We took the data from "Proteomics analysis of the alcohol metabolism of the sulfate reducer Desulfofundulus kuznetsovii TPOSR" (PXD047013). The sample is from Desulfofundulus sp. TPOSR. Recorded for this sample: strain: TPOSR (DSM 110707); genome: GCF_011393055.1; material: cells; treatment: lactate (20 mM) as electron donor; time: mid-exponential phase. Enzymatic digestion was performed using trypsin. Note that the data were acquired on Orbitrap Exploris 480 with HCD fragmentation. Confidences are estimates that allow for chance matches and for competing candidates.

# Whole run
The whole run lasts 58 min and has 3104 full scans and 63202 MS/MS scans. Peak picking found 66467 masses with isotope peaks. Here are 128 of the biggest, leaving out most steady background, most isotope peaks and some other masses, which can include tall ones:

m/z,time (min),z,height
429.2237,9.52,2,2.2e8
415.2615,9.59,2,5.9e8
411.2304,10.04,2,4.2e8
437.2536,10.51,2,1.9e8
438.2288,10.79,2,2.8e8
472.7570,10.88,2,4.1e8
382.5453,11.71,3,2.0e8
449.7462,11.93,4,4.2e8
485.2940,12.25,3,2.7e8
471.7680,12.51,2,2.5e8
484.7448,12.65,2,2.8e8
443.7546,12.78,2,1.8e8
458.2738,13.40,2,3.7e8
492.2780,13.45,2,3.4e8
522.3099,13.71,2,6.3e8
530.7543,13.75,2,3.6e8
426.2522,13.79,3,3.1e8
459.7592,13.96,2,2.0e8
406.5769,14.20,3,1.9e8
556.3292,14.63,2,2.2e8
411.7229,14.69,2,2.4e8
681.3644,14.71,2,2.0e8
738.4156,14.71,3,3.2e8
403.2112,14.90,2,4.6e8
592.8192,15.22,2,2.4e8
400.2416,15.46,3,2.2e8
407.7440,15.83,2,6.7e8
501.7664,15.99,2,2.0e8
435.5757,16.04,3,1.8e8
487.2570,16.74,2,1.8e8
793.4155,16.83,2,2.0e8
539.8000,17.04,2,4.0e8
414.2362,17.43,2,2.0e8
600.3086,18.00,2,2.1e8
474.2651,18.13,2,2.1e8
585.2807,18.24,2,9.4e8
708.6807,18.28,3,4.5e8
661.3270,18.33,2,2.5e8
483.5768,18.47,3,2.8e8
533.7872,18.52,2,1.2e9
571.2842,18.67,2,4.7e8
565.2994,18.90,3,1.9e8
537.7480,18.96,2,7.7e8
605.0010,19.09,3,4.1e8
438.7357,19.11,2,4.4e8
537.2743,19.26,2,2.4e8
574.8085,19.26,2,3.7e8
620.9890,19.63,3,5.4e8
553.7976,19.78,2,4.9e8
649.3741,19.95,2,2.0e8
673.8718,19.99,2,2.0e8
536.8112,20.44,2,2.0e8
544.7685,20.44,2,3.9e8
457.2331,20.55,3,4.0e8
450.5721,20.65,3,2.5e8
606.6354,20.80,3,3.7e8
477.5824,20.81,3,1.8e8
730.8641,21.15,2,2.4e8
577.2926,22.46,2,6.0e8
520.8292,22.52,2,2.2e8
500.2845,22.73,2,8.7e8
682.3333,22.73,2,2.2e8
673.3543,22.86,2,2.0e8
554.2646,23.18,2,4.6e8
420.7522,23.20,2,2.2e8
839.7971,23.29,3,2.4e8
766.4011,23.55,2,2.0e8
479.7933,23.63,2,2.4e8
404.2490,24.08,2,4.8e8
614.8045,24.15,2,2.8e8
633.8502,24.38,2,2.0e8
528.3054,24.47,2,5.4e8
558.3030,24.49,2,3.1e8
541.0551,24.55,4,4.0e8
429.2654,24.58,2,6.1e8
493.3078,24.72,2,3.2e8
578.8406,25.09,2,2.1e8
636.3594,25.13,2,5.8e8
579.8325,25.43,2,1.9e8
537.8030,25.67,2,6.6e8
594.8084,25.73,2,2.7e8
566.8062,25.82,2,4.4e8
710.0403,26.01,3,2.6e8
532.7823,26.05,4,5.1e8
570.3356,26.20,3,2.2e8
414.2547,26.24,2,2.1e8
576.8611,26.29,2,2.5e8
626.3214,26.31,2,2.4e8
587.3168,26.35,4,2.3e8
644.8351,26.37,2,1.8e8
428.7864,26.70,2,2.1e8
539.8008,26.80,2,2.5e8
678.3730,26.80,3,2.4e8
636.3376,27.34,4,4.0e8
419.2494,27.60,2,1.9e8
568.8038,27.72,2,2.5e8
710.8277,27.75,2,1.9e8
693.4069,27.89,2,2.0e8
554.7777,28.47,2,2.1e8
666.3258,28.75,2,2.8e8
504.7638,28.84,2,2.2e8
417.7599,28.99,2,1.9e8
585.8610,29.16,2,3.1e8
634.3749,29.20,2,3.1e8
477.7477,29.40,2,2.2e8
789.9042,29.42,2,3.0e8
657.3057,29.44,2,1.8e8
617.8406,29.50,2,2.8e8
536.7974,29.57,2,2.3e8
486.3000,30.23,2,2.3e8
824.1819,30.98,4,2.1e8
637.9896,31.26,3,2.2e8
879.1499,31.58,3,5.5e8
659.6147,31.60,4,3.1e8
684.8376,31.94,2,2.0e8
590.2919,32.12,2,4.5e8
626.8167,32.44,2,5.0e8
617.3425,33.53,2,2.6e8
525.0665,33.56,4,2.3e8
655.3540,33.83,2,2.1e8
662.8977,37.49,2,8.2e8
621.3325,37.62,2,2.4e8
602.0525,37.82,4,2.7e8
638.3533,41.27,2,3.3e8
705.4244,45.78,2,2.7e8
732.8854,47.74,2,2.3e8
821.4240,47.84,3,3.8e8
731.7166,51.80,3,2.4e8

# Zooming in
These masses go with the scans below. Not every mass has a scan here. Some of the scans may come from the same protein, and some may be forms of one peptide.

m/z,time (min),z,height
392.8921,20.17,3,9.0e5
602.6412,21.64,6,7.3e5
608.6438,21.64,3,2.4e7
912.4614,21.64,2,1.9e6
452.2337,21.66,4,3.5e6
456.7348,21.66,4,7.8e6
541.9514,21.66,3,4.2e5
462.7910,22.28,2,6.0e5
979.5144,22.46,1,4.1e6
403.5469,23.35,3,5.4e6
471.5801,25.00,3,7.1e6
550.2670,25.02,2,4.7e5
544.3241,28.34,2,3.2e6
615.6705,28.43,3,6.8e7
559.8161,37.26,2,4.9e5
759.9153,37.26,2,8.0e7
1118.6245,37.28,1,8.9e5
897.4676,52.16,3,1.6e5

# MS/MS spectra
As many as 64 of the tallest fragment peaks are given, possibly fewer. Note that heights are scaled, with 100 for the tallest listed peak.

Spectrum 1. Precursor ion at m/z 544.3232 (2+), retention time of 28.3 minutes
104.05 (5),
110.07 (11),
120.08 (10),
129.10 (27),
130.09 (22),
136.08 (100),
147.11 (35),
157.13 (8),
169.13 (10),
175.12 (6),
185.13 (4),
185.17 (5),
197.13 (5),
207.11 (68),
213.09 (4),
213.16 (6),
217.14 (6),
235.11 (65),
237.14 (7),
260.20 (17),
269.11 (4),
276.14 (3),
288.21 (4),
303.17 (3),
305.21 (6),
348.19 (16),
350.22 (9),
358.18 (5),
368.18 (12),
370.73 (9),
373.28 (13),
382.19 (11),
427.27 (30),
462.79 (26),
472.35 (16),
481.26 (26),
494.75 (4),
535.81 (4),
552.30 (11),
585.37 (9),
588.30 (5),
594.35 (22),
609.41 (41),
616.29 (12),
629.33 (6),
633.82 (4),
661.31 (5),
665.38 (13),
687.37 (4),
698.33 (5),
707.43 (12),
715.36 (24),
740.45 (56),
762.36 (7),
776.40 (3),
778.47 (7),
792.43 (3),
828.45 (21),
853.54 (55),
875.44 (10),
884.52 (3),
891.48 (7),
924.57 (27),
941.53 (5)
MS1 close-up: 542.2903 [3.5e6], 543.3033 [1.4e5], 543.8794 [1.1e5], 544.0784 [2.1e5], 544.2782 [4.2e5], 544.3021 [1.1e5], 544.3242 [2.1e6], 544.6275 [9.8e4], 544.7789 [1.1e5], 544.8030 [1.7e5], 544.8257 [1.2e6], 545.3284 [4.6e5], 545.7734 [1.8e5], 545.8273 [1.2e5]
Match: YALMHVILK - confident, 99%
Peak assignments:
| m/z | ion |
|---|---|
| 136.08 | immonium Y |
| 207.11 | a(2) |
| 235.11 | b(2) |
| 740.45 | y(6) |
| 853.54 | y(7) |
| 609.41 | y(5) |
| 147.11 | y(1) |
| 427.27 | y(7)++ |
| 924.57 | y(8) |
| 129.10 | y(1)-H2O |
| 462.79 | y(8)++ |
| 481.26 | int LMHV |
| 715.36 | b(6) |
| 130.09 | y(1)-NH3 |
| 828.45 | b(7) |
| 260.20 | y(2) |
| 348.19 | b(3) |
| 472.35 | y(4) |
| 373.28 | y(3) |
| 368.18 | int MHV |
| 616.29 | b(5) |
| 110.07 | immonium H |
| 382.19 | int LMH |
| 350.22 | int HVI |
| 370.73 | y(6)++ |
| 157.13 | int AL-CO |
| 237.14 | int HV |
| 213.16 | int VI |
| 305.21 | y(5)++ |
| 941.53 | b(8) |
| 104.05 | immonium M |
| 185.17 | int VI-CO |
| 588.30 | a(5) |
| 358.18 | b(6)++ |
| 269.11 | int MH |
| 687.37 | a(6) |
| 535.81 | precursor-NH3++ |
| 185.13 | int AL |

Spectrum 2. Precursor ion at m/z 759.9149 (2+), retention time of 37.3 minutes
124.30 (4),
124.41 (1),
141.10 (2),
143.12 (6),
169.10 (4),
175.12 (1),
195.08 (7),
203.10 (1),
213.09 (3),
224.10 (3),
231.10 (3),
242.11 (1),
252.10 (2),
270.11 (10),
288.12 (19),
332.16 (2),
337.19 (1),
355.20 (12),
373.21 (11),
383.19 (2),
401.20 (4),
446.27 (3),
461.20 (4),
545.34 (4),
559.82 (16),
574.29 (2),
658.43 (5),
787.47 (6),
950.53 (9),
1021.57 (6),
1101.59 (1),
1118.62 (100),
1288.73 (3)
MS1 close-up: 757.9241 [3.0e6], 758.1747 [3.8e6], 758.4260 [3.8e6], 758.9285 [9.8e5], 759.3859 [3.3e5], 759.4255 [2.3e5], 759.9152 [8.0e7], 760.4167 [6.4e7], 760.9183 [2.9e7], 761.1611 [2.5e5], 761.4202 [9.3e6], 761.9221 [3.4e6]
Match: ETGIPAYEIVSLAR - confident, 99%
Peak assignments:
| m/z | ion |
|---|---|
| 1118.62 | y(10) |
| 288.12 | b(3) |
| 559.82 | y(10)++ |
| 373.21 | a(4) |
| 270.11 | b(3)-H2O |
| 950.53 | y(8) |
| 1021.57 | y(9) |
| 787.47 | y(7) |
| 658.43 | y(6) |
| 461.20 | int PAYE |
| 545.34 | y(5) |
| 401.20 | b(4) |
| 169.10 | int PA |
| 446.27 | y(4) |
| 213.09 | b(2)-H2O |
| 1288.73 | y(12) |
| 231.10 | b(2) |
| 141.10 | int PA-CO |
| 574.29 | int PAYEI |
| 332.16 | int PAY |
| 383.19 | b(4)-H2O |
| 203.10 | a(2) |
| 175.12 | y(1) |
| 1101.59 | y(10)-NH3 |

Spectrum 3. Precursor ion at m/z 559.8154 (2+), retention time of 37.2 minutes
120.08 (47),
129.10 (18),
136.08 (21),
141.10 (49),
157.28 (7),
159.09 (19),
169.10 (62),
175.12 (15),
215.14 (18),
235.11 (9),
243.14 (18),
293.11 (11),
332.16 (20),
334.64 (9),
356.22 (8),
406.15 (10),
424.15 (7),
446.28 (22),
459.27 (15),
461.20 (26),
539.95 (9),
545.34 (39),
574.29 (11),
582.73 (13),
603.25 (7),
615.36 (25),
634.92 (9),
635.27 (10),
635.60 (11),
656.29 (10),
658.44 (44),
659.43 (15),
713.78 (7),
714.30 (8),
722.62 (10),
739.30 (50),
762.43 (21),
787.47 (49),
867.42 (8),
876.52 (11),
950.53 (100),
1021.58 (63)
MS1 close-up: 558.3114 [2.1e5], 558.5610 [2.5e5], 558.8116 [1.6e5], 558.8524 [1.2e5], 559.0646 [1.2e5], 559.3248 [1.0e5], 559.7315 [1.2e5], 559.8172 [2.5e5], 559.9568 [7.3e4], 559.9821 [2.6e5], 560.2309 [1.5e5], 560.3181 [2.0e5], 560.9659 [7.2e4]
Against scan 2, this peptide measures about 400.20 Da lighter. The two peak together, so the shorter may have broken off the longer in the ion source. Shared peaks include that scan's y(1), y(4), y(5), y(6), y(7), y(8) and y(9).
Match: PAYEIVSLAR - confident, 99%
Peak assignments:
| m/z | ion |
|---|---|
| 950.53 | y(8) |
| 1021.58 | y(9) |
| 169.10 | b(2) |
| 141.10 | a(2) |
| 787.47 | y(7) |
| 658.44 | y(6) |
| 545.34 | y(5) |
| 461.20 | b(4) |
| 446.28 | y(4) |
| 136.08 | immonium Y |
| 332.16 | b(3) |
| 215.14 | int EI-CO |
| 243.14 | int EI |
| 175.12 | y(1) |
| 293.11 | int YE |
| 574.29 | b(5) |
| 235.11 | int AY |

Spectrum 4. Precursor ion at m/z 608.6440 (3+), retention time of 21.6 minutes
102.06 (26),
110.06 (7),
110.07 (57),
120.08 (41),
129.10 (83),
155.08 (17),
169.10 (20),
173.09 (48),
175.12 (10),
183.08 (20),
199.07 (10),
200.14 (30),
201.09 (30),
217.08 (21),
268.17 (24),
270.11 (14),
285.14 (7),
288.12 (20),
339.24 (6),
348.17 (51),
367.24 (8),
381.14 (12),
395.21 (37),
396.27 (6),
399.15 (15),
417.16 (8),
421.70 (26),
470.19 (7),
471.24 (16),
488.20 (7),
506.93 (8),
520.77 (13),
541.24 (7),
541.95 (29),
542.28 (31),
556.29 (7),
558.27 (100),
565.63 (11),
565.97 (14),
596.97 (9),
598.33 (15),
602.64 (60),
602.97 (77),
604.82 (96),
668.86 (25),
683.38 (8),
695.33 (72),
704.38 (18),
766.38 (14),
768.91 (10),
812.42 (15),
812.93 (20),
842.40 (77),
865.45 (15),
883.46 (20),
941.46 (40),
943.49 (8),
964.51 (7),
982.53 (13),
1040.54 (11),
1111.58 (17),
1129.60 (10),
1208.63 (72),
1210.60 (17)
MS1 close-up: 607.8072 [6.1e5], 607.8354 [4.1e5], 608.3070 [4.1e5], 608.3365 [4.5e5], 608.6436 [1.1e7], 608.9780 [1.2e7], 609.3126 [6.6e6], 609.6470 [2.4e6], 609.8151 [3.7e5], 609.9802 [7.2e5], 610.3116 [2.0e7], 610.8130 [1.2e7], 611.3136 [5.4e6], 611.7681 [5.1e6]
Match: EASEAKPAVVFHYGYR - confident, 99%
Peak assignments:
| m/z | ion |
|---|---|
| 558.27 | y(4) |
| 604.82 | y(10)++ |
| 602.97 | precursor-NH3+++ |
| 842.40 | y(6) |
| 695.33 | y(5) |
| 1208.63 | y(10) |
| 602.64 | precursor-H2O+++ |
| 110.07 | immonium H |
| 348.17 | y(5)++ |
| 173.09 | a(2) |
| 120.08 | immonium F |
| 941.46 | y(7) |
| 395.21 | y(3) |
| 542.28 | y(14)+++ isotope |
| 200.14 | int AK |
| 201.09 | b(2) |
| 541.95 | y(14)+++ |
| 102.06 | a(1) |
| 421.70 | y(6)++ |
| 668.86 | y(11)++ |
| 268.17 | int PAV |
| 217.08 | int SE |
| 169.10 | int PA |
| 183.08 | b(2)-H2O |
| 812.93 | y(14)++ isotope |
| 288.12 | b(3) |
| 883.46 | b(9) |
| 704.38 | y(12)++ |
| 1111.58 | y(9) |
| 471.24 | y(7)++ |
| 865.45 | b(9)-H2O |
| 812.42 | y(14)++ |
| 399.15 | b(4)-H2O |
| 270.11 | b(3)-H2O |
| 766.38 | b(8)-H2O |
| 565.97 | y(15)+++ isotope |
| 520.77 | y(8)++ |
| 982.53 | b(10) |
| 1040.54 | y(8) |
| 565.63 | y(15)+++ |
| 1129.60 | b(11) |
| 199.07 | int SE-H2O |
| 175.12 | y(1) |
| 367.24 | int PAVV |
| 417.16 | b(4) |
| 285.14 | int FH |
| 556.29 | y(9)++ |
| 470.19 | b(5)-H2O |
| 488.20 | b(5) |
| 964.51 | b(10)-H2O |
| 541.24 | y(4)-NH3 |

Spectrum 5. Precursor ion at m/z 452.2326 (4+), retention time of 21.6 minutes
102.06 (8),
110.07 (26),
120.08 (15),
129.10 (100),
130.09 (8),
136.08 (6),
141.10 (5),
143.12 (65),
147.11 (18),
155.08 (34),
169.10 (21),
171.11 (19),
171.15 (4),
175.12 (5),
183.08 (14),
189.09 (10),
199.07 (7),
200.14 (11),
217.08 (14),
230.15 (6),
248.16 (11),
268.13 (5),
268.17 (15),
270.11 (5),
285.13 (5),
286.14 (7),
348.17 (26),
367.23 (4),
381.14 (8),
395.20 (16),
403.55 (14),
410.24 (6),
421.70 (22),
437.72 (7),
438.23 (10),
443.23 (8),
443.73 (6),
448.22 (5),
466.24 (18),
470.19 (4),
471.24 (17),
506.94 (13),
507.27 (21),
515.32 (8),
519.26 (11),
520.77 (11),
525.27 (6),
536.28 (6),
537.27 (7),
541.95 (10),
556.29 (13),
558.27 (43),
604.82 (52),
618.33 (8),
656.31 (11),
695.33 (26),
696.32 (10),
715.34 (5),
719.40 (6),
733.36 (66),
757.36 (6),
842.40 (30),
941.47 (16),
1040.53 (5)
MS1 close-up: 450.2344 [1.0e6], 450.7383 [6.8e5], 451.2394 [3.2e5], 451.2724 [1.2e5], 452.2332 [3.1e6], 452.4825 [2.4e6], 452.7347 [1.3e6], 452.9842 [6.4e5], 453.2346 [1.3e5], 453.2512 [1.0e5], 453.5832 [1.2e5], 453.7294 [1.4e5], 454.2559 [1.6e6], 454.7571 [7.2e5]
Relative to scan 4, the neutral mass is about 18.01 Da lighter. Shared peaks include that scan's y(6), y(6)++, y(7), y(7)++, y(8), y(8)++, y(10)++ and y(14)+++. Shifted by that mass: scan 4's b(2) to 183.08, b(3) to 270.11, b(5) to 470.19.
Match: [Glu->pyro-Glu]-EASEAKPAVVFHYGYR - likely, 65%; else another sequence or form - unlikely, 35%
Peak assignments:
| m/z | ion |
|---|---|
| 143.12 | int AV-CO |
| 604.82 | y(10)++ |
| 558.27 | y(4) |
| 155.08 | a(2) |
| 842.40 | y(6) |
| 695.33 | b(7) |
| 348.17 | b(7)++ |
| 110.07 | immonium H |
| 421.70 | y(6)++ |
| 169.10 | int PA |
| 171.11 | int AV |
| 471.24 | y(7)++ |
| 941.47 | y(7) |
| 395.20 | y(3) |
| 268.17 | int PAV |
| 120.08 | immonium F |
| 403.55 | y(10)+++ |
| 217.08 | int SE |
| 183.08 | b(2) |
| 556.29 | b(11)++ |
| 520.77 | y(8)++ |
| 200.14 | int AK |
| 189.09 | int SE-CO |
| 541.95 | y(14)+++ |
| 102.06 | immonium E |
| 381.14 | b(4)-H2O |
| 199.07 | int SE-H2O |
| 136.08 | immonium Y |
| 1040.53 | y(8) |
| 141.10 | int PA-CO |
| 270.11 | b(3) |
| 285.13 | int FH |
| 175.12 | y(1) |
| 367.23 | int PAVV |
| 470.19 | b(5) |

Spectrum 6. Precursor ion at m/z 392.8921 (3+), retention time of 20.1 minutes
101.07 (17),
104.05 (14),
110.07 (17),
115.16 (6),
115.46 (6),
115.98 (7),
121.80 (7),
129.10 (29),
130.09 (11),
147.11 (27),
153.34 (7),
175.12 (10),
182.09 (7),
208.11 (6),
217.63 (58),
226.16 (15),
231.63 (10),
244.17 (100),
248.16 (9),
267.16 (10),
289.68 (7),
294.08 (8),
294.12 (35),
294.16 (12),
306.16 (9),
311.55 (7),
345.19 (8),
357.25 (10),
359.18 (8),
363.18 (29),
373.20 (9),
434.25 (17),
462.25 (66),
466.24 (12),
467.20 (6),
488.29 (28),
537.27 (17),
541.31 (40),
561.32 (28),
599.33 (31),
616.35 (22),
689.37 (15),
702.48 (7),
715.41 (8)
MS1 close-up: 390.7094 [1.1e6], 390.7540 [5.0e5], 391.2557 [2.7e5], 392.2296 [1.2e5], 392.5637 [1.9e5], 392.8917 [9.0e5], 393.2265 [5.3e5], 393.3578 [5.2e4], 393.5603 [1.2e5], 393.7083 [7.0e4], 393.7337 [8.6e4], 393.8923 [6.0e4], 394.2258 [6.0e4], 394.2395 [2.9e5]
Match: PAHGVVQMLPK - confident, 99%
Peak assignments:
| m/z | ion |
|---|---|
| 244.17 | y(2) |
| 462.25 | b(5) |
| 599.33 | y(5)-NH3 |
| 129.10 | y(1)-H2O |
| 363.18 | b(4) |
| 561.32 | b(6) |
| 488.29 | y(4) |
| 147.11 | y(1) |
| 616.35 | y(5) |
| 110.07 | immonium H |
| 101.07 | immonium Q |
| 434.25 | a(5) |
| 226.16 | y(2)-H2O |
| 689.37 | b(7) |
| 104.05 | immonium M |
| 294.16 | int HGV |
| 130.09 | y(1)-NH3 |
| 357.25 | y(3) |
| 231.63 | b(5)++ |
| 306.16 | b(3) |
| 373.20 | int QML |
| 345.19 | b(7)++ |
| 359.18 | int VQM |
| 715.41 | y(6) |
| 182.09 | b(4)++ |

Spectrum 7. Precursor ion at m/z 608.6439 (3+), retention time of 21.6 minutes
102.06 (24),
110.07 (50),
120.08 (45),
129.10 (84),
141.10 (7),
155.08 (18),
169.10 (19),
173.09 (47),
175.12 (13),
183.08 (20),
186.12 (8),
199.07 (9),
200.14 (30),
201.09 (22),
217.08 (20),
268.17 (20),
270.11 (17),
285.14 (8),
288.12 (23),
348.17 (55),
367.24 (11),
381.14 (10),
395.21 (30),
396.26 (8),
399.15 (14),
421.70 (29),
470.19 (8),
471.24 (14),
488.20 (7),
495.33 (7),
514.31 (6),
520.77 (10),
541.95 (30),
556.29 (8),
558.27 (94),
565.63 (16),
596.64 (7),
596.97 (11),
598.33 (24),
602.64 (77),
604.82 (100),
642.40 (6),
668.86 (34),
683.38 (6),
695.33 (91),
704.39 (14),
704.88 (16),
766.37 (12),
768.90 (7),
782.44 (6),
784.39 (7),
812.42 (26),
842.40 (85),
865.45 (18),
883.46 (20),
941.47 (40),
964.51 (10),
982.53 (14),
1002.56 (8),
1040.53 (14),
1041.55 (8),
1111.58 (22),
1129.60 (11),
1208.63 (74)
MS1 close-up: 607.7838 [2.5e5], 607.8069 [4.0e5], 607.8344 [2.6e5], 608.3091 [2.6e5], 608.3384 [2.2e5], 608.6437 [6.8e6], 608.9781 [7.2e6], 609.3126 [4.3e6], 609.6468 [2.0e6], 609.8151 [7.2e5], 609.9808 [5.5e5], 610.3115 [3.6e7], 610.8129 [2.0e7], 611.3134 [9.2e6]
Same precursor as scan 4 and at about the same time. The peaks in common include scan 4's y(9)++, y(10), y(10)++, y(11)++, y(12)++, y(14)++, y(14)+++ and y(15)+++.
Match: EASEAKPAVVFHYGYR - confident, 99%
Peak assignments:
| m/z | ion |
|---|---|
| 604.82 | y(10)++ |
| 558.27 | y(4) |
| 695.33 | y(5) |
| 842.40 | y(6) |
| 602.64 | precursor-H2O+++ |
| 1208.63 | y(10) |
| 348.17 | y(5)++ |
| 110.07 | immonium H |
| 173.09 | a(2) |
| 120.08 | immonium F |
| 941.47 | y(7) |
| 668.86 | y(11)++ |
| 395.21 | y(3) |
| 200.14 | int AK |
| 541.95 | y(14)+++ |
| 421.70 | y(6)++ |
| 812.42 | y(14)++ |
| 102.06 | a(1) |
| 288.12 | b(3) |
| 201.09 | b(2) |
| 1111.58 | y(9) |
| 217.08 | int SE |
| 268.17 | int PAV |
| 183.08 | b(2)-H2O |
| 883.46 | b(9) |
| 169.10 | int PA |
| 865.45 | b(9)-H2O |
| 270.11 | b(3)-H2O |
| 704.88 | y(12)++ isotope |
| 565.63 | y(15)+++ |
| 704.39 | y(12)++ |
| 399.15 | b(4)-H2O |
| 982.53 | b(10) |
| 1040.53 | y(8) |
| 471.24 | y(7)++ |
| 175.12 | y(1) |
| 766.37 | b(8)-H2O |
| 1129.60 | b(11) |
| 367.24 | int PAVV |
| 964.51 | b(10)-H2O |
| 520.77 | y(8)++ |
| 199.07 | int SE-H2O |
| 470.19 | b(5)-H2O |
| 285.14 | int FH |
| 396.26 | int KPAV |
| 556.29 | y(9)++ |
| 141.10 | int PA-CO |
| 488.20 | b(5) |
| 768.90 | y(13)++ |
| 784.39 | b(8) |
| 514.31 | int PAVVF |

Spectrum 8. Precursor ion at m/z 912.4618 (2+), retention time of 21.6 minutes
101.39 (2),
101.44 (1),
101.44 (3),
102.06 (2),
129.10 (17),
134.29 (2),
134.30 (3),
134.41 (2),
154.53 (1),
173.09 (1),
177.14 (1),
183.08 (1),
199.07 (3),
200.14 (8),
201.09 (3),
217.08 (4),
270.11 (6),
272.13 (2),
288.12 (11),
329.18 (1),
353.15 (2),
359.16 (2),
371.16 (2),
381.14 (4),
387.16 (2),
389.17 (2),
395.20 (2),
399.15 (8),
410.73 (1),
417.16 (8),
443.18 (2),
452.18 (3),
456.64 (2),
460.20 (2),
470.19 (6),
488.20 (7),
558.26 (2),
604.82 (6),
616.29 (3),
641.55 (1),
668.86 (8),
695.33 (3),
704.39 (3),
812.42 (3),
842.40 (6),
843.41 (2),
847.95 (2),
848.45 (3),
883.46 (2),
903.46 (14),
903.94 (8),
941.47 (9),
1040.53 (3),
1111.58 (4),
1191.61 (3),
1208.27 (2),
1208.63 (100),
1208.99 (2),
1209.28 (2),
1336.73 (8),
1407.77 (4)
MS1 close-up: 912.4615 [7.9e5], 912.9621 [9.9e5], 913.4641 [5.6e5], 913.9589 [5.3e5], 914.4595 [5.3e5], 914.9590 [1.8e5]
Same neutral mass as scan 7, in a different charge state and at about the same time. The peaks in common include scan 7's y(7), y(8), y(9), y(10), y(10)++, y(11)++, y(12)++ and y(14)++.
Match: EASEAKPAVVFHYGYR - confident, 99%
Peak assignments:
| m/z | ion |
|---|---|
| 1208.63 | y(10) |
| 903.46 | precursor-H2O++ |
| 288.12 | b(3) |
| 941.47 | y(7) |
| 417.16 | b(4) |
| 399.15 | b(4)-H2O |
| 668.86 | y(11)++ |
| 200.14 | int AK |
| 903.94 | precursor-NH3++ |
| 1336.73 | y(11) |
| 488.20 | b(5) |
| 470.19 | b(5)-H2O |
| 270.11 | b(3)-H2O |
| 842.40 | y(6) |
| 604.82 | y(10)++ |
| 1111.58 | y(9) |
| 1407.77 | y(12) |
| 217.08 | int SE |
| 199.07 | int SE-H2O |
| 812.42 | y(14)++ |
| 1040.53 | y(8) |
| 201.09 | b(2) |
| 704.39 | y(12)++ |
| 1191.61 | y(10)-NH3 |
| 616.29 | b(6) |
| 695.33 | y(5) |
| 848.45 | y(15)++ isotope |
| 460.20 | a(5) |
| 359.16 | int ASEA |
| 395.20 | y(3) |
| 558.26 | y(4) |
| 847.95 | y(15)++ |
| 389.17 | a(4) |
| 102.06 | a(1) |
| 883.46 | b(9) |
| 183.08 | b(2)-H2O |
| 173.09 | a(2) |
| 329.18 | int EAK |

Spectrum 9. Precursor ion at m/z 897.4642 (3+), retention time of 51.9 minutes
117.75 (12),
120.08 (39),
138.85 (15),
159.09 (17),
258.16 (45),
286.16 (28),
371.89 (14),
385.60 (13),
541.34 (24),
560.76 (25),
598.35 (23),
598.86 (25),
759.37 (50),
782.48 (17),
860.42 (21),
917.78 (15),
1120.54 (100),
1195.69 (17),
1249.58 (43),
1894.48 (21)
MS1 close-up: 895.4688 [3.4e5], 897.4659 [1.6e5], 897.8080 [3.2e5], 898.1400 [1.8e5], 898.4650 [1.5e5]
Match: WVLGLKELQQFVEPYTPEWAEK - probable, 90%
Peak assignments:
| m/z | ion |
|---|---|
| 1120.54 | y(9) |
| 759.37 | y(6) |
| 258.16 | a(2) |
| 1249.58 | y(10) |
| 120.08 | immonium F |
| 286.16 | b(2) |
| 598.35 | b(10)++ |
| 860.42 | y(7) |
| 1195.69 | b(10) |
| 159.09 | immonium W |

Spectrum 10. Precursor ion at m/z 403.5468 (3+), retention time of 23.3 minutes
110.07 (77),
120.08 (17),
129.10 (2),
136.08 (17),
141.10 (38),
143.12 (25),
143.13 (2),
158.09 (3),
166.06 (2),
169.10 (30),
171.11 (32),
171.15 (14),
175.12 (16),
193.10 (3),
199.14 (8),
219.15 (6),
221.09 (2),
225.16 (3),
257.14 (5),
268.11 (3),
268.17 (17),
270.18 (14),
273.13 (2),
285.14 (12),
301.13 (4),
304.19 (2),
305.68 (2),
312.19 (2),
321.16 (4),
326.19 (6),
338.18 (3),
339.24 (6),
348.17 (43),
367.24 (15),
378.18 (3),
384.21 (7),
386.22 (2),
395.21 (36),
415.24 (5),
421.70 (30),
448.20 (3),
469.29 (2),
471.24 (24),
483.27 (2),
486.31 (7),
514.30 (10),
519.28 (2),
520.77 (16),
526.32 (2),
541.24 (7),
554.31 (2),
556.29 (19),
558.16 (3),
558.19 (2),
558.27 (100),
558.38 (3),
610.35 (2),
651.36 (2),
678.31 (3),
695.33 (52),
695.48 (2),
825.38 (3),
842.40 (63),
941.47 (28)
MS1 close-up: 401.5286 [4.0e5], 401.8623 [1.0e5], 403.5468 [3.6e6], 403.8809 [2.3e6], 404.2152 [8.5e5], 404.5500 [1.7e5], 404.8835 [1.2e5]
Against scan 8, the neutral mass is about 615.29 Da lighter. Shared peaks include scan 8's y(3), y(4), y(5), y(6) and y(7). Shifted by that mass: that scan's b(9) to 268.17 (b(3) here).
Match: PAVVFHYGYR - confident, 99%
Peak assignments:
| m/z | ion |
|---|---|
| 558.27 | y(4) |
| 110.07 | immonium H |
| 842.40 | y(6) |
| 695.33 | y(5) |
| 348.17 | y(5)++ |
| 141.10 | a(2) |
| 395.21 | y(3) |
| 171.11 | int AV |
| 169.10 | b(2) |
| 421.70 | y(6)++ |
| 941.47 | y(7) |
| 143.12 | int AV-CO |
| 471.24 | y(7)++ |
| 556.29 | y(9)++ |
| 268.17 | b(3) |
| 120.08 | immonium F |
| 136.08 | immonium Y |
| 520.77 | y(8)++ |
| 175.12 | y(1) |
| 367.24 | b(4) |
| 171.15 | int VV-CO |
| 270.18 | int AVV |
| 285.14 | int FH |
| 514.30 | b(5) |
| 199.14 | int VV |
| 486.31 | a(5) |
| 384.21 | int VFH |
| 326.19 | b(6)++ |
| 339.24 | a(4) |
| 257.14 | int FH-CO |
| 301.13 | int HY |
| 321.16 | y(2)-NH3 |
| 158.09 | y(1)-NH3 |
| 448.20 | int FHY |
| 338.18 | y(2) |
| 378.18 | y(3)-NH3 |
| 193.10 | int YG-CO |
| 678.31 | y(5)-NH3 |
| 483.27 | int VVFH |
| 273.13 | int HY-CO |
| 651.36 | b(6) |
| 221.09 | int YG |

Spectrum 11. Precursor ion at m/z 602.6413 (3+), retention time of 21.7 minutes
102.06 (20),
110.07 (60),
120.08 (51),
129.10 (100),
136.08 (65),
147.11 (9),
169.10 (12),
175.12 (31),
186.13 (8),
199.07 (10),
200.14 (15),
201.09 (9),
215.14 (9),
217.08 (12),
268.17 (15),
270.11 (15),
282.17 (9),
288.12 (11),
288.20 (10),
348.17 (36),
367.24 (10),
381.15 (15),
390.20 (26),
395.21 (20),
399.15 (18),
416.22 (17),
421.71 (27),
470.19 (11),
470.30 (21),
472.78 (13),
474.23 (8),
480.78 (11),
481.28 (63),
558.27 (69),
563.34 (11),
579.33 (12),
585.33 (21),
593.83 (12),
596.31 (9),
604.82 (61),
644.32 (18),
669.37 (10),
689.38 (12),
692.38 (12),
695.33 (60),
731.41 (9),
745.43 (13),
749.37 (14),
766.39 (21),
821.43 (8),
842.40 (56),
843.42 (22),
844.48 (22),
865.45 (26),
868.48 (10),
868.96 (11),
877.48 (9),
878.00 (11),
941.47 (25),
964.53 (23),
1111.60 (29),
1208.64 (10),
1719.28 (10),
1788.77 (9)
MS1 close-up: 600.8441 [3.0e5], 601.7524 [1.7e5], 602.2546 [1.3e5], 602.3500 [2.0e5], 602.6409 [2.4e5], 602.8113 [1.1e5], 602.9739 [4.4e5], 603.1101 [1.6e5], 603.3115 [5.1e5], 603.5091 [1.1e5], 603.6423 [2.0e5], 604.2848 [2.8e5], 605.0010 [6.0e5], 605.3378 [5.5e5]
Against scan 8, this peptide measures about 18.01 Da lighter. Recurring here: scan 8's b(2), b(3), y(3), y(4), y(6), y(7), y(10) and y(10)++. Moved by the same mass: scan 8's b(4) to 399.15, b(5) to 470.19, b(9) to 865.45.
Match: EASE[Dehydrated]AKPAVVFHYGYR - likely, 75%; else EAS[Dehydrated]EAKPAVVFHYGYR - unlikely, 10%; else another sequence or form - unlikely, 15%
Peak assignments, taking the likeliest candidate:
| m/z | ion |
|---|---|
| 558.27 | y(4) |
| 136.08 | immonium Y |
| 604.82 | y(10)++ |
| 695.33 | b(7) |
| 110.07 | immonium H |
| 842.40 | y(6) |
| 120.08 | immonium F |
| 348.17 | b(7)++ |
| 175.12 | y(1) |
| 1111.60 | b(11) |
| 421.71 | y(6)++ |
| 865.45 | b(9) |
| 941.47 | y(7) |
| 964.53 | b(10) |
| 766.39 | b(8) |
| 395.21 | y(3) |
| 102.06 | a(1) |
| 399.15 | b(4) |
| 381.15 | b(4)-H2O |
| 268.17 | int PAV |
| 200.14 | int AK |
| 270.11 | b(3)-H2O |
| 749.37 | b(8)-NH3 |
| 169.10 | int PA |
| 288.12 | b(3) |
| 470.19 | b(5) |
| 1208.64 | y(10) |
| 367.24 | int PAVV |
| 199.07 | int SE[Dehydrated] |
| 596.31 | y(10)-NH3++ |
| 201.09 | b(2) |

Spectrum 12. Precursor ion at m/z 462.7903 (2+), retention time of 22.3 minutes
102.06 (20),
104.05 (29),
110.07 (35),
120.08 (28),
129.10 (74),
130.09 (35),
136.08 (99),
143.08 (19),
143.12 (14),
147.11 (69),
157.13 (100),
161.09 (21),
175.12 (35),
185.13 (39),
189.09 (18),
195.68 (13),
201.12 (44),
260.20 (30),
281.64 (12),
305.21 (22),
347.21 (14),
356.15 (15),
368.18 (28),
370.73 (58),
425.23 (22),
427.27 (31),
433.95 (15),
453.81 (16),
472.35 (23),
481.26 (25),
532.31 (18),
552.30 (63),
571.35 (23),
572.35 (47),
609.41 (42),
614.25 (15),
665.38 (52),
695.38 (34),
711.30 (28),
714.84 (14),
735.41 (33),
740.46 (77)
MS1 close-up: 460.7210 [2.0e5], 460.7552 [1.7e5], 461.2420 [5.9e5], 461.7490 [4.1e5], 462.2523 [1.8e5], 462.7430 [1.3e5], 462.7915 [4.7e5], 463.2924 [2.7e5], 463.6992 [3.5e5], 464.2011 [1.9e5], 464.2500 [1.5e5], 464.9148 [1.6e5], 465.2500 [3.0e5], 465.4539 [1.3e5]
Against scan 1, the neutral mass is about 163.07 Da lighter. Recurring here: that scan's y(1), y(2), y(4), y(5), y(5)++, y(6), y(6)++ and y(7)++. Shifted by that mass: scan 1's b(3) to 185.13 (b(2) here), b(6) to 552.30 (b(5) here), b(7) to 665.38 (b(6) here).
Match: ALMHVILK - confident, 99%
Peak assignments:
| m/z | ion |
|---|---|
| 157.13 | a(2) |
| 740.46 | y(6) |
| 129.10 | y(1)-H2O |
| 147.11 | y(1) |
| 552.30 | b(5) |
| 370.73 | y(6)++ |
| 665.38 | b(6) |
| 609.41 | y(5) |
| 185.13 | b(2) |
| 130.09 | y(1)-NH3 |
| 110.07 | immonium H |
| 427.27 | y(7)++ |
| 260.20 | y(2) |
| 104.05 | immonium M |
| 368.18 | int MHV |
| 481.26 | int LMHV |
| 472.35 | y(4) |
| 305.21 | y(5)++ |

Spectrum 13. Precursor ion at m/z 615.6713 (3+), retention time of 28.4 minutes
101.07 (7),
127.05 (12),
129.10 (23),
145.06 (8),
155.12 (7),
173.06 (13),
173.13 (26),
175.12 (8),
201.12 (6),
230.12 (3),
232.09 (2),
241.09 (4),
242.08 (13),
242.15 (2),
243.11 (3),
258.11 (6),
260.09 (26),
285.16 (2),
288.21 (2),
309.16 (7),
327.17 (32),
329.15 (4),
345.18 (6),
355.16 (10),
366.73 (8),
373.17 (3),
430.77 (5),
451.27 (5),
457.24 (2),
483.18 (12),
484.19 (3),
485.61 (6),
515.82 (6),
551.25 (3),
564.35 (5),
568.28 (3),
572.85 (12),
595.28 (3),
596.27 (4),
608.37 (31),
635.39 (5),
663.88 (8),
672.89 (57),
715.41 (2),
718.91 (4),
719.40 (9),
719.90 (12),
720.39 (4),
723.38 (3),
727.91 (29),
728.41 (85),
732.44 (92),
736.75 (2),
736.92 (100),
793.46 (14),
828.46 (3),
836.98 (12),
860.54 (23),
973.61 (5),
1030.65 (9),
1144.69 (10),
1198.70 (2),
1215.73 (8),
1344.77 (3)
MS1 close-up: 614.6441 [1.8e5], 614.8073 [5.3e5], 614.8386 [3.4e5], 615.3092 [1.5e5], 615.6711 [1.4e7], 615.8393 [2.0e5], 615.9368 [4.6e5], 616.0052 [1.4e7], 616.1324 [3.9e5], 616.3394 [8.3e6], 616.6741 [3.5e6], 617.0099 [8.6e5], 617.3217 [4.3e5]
Match: unassigned

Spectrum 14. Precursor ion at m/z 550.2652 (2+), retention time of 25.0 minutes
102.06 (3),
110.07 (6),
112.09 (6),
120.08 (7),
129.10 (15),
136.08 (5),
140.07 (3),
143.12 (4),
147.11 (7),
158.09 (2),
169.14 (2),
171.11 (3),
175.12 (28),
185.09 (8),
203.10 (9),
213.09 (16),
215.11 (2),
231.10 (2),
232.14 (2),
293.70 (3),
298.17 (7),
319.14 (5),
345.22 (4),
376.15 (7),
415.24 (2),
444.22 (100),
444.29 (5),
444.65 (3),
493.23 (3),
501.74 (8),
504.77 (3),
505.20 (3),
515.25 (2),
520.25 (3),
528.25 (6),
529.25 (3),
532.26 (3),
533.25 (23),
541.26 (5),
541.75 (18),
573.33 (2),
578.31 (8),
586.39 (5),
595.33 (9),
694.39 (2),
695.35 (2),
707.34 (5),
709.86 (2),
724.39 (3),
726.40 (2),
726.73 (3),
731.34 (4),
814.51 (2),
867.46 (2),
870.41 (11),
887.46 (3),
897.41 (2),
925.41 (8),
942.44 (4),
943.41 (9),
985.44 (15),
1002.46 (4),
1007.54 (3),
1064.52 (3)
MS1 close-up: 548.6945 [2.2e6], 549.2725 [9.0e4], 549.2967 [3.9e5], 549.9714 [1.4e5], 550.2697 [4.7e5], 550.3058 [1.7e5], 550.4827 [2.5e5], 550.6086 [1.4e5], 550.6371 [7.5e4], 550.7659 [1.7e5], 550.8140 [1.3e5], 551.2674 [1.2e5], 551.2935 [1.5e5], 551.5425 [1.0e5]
Match: PDYEYTRR - confident, 98%
Peak assignments:
| m/z | ion |
|---|---|
| 444.22 | y(6)++ |
| 175.12 | y(1) |
| 541.75 | precursor-NH3++ |
| 213.09 | b(2) |
| 985.44 | y(7)-NH3 |
| 870.41 | y(6)-NH3 |
| 595.33 | y(4) |
| 501.74 | y(7)++ |
| 185.09 | a(2) |
| 578.31 | y(4)-NH3 |
| 925.41 | b(7) |
| 376.15 | b(3) |
| 298.17 | y(4)++ |
| 112.09 | immonium R-NH3 |
| 707.34 | y(5)-NH3 |
| 136.08 | immonium Y |
| 541.26 | precursor-H2O++ |
| 1002.46 | y(7) |
| 493.23 | y(7)-NH3++ |
| 102.06 | immonium E |
| 724.39 | y(5) |
| 505.20 | b(4) |
| 158.09 | y(1)-NH3 |
| 897.41 | a(7) |
| 415.24 | y(3)-NH3 |

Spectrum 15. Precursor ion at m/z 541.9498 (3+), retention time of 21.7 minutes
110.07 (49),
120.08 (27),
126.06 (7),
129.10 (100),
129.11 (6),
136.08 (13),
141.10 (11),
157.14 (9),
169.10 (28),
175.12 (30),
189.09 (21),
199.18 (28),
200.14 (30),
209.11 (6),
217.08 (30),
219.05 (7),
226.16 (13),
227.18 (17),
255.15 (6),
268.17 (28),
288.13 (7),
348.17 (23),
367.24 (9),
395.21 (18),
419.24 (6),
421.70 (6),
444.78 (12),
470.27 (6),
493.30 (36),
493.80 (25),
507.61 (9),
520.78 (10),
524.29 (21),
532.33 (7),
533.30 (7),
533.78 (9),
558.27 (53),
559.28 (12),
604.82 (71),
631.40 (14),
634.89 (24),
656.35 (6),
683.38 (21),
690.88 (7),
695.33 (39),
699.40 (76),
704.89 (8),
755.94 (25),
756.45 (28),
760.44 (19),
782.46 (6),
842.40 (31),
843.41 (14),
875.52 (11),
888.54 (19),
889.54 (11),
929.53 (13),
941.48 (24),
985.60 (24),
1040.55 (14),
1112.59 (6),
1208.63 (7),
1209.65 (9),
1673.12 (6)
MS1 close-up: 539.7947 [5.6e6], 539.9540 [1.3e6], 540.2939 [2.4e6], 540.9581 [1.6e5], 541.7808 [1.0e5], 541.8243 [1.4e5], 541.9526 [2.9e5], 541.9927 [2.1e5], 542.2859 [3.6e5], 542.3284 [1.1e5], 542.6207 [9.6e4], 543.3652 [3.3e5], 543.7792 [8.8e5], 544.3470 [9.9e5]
Relative to scan 8, this peptide measures about 200.08 Da lighter. The two peak together, so the shorter may have broken off the longer in the ion source. Shared peaks include scan 8's y(3), y(4), y(5), y(6), y(7), y(8), y(10) and y(10)++. Moved by the same mass: scan 8's b(4) to 217.08 (b(2) here), b(5) to 288.13 (b(3) here), b(9) to 683.38 (b(7) here).
Match: SEAKPAVVFHYGYR - confident, 99%
Peak assignments:
| m/z | ion |
|---|---|
| 604.82 | y(10)++ |
| 558.27 | y(4) |
| 110.07 | immonium H |
| 695.33 | y(5) |
| 842.40 | y(6) |
| 217.08 | b(2) |
| 175.12 | y(1) |
| 268.17 | int PAV |
| 120.08 | immonium F |
| 941.48 | y(7) |
| 348.17 | y(5)++ |
| 189.09 | a(2) |
| 683.38 | b(7) |
| 395.21 | y(3) |
| 1040.55 | y(8) |
| 929.53 | b(9) |
| 136.08 | immonium Y |
| 520.78 | y(8)++ |
| 367.24 | int PAVV |
| 533.78 | b(10)++ |
| 1208.63 | y(10) |
| 288.13 | b(3) |
| 421.70 | y(6)++ |
| 782.46 | b(8) |
| 129.11 | immonium R |

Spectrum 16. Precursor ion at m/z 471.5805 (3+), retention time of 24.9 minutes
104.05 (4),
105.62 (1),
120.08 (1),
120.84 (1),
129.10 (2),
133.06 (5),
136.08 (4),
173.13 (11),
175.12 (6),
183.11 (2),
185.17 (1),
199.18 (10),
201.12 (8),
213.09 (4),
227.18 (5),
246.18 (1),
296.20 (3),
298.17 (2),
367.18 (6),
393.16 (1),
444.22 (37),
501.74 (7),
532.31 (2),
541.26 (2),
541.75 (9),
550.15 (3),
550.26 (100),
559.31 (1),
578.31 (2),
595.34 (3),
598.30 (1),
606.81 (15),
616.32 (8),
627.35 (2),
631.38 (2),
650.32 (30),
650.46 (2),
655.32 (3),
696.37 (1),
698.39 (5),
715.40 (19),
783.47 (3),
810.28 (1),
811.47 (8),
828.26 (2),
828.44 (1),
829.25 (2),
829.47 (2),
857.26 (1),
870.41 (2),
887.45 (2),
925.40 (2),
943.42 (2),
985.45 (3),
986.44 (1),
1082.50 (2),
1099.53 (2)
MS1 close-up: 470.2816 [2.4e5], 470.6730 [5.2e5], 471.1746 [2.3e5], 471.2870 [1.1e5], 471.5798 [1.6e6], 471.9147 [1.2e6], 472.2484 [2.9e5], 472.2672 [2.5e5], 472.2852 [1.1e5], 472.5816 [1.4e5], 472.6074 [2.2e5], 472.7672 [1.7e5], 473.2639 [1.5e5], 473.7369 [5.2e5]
Against scan 14, this peptide measures about 313.20 Da heavier. The two peak together, so the shorter may have broken off the longer in the ion source. The peaks in common include that scan's y(1), y(4), y(4)++, y(6)++ and y(7)++.
Match: LSIPDYEYTRR - confident, 99%
Peak assignments:
| m/z | ion |
|---|---|
| 550.26 | y(8)++ |
| 444.22 | y(6)++ |
| 650.32 | y(10)++ |
| 606.81 | y(9)++ |
| 173.13 | a(2) |
| 541.75 | y(8)-NH3++ |
| 201.12 | b(2) |
| 501.74 | y(7)++ |
| 175.12 | y(1) |
| 367.18 | y(8)+++ |
| 136.08 | immonium Y |
| 213.09 | int PD |
| 296.20 | b(3)-H2O |
| 595.34 | y(4) |
| 578.31 | y(4)-NH3 |
| 1099.53 | y(8) |
| 183.11 | b(2)-H2O |
| 870.41 | y(6)-NH3 |
| 298.17 | y(4)++ |
| 541.26 | y(8)-H2O++ |

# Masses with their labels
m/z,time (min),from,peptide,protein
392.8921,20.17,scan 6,PAHGVVQMLPK,Thiosulfate reductase / polysulfide reductase chain A (A0A1M6AHT1)
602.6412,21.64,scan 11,EASE[Dehydrated]AKPAVVFHYGYR (site uncertain),Thiosulfate reductase / polysulfide reductase chain A (A0A1M6AHT1)
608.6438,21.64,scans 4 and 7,EASEAKPAVVFHYGYR,Thiosulfate reductase / polysulfide reductase chain A (A0A1M6AHT1)
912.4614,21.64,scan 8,EASEAKPAVVFHYGYR,Thiosulfate reductase / polysulfide reductase chain A (A0A1M6AHT1)
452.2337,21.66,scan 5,[Glu->pyro-Glu]-EASEAKPAVVFHYGYR (uncertain),"Thiosulfate reductase / polysulfide reductase chain A (A0A1M6AHT1), if the peptide is right"
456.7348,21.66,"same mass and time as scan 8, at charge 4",EASEAKPAVVFHYGYR,Thiosulfate reductase / polysulfide reductase chain A (A0A1M6AHT1)
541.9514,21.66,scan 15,SEAKPAVVFHYGYR,Thiosulfate reductase / polysulfide reductase chain A (A0A1M6AHT1)
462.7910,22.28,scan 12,ALMHVILK,Thiosulfate reductase / polysulfide reductase chain A (A0A1M6AHT1)
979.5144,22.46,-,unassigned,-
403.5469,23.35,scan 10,PAVVFHYGYR,Thiosulfate reductase / polysulfide reductase chain A (A0A1M6AHT1)
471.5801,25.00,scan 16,LSIPDYEYTRR,Thiosulfate reductase / polysulfide reductase chain A (A0A1M6AHT1)
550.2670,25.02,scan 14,PDYEYTRR,Thiosulfate reductase / polysulfide reductase chain A (A0A1M6AHT1)
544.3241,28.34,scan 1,YALMHVILK,Thiosulfate reductase / polysulfide reductase chain A (A0A1M6AHT1)
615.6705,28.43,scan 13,unassigned,-
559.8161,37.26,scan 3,PAYEIVSLAR,Thiosulfate reductase / polysulfide reductase chain A (A0A1M6AHT1)
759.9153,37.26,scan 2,ETGIPAYEIVSLAR,Thiosulfate reductase / polysulfide reductase chain A (A0A1M6AHT1)
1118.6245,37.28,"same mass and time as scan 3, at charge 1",PAYEIVSLAR,Thiosulfate reductase / polysulfide reductase chain A (A0A1M6AHT1)
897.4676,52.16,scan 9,WVLGLKELQQFVEPYTPEWAEK,Thiosulfate reductase / polysulfide reductase chain A (A0A1M6AHT1)

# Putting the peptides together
- Scans 1, 2, 3, 4, 6, 7, 8, 9, 10, 11, 12, 14, 15 and 16: 11 peptides of Thiosulfate reductase / polysulfide reductase chain A (SAMN02745219_00144, A0A1M6AHT1, Desulfofundulus thermosubterraneus). These scans cover residues 222-230, 242-293, 366-376 and 398-408 of its 694 residues. Scan 5 may belong here too.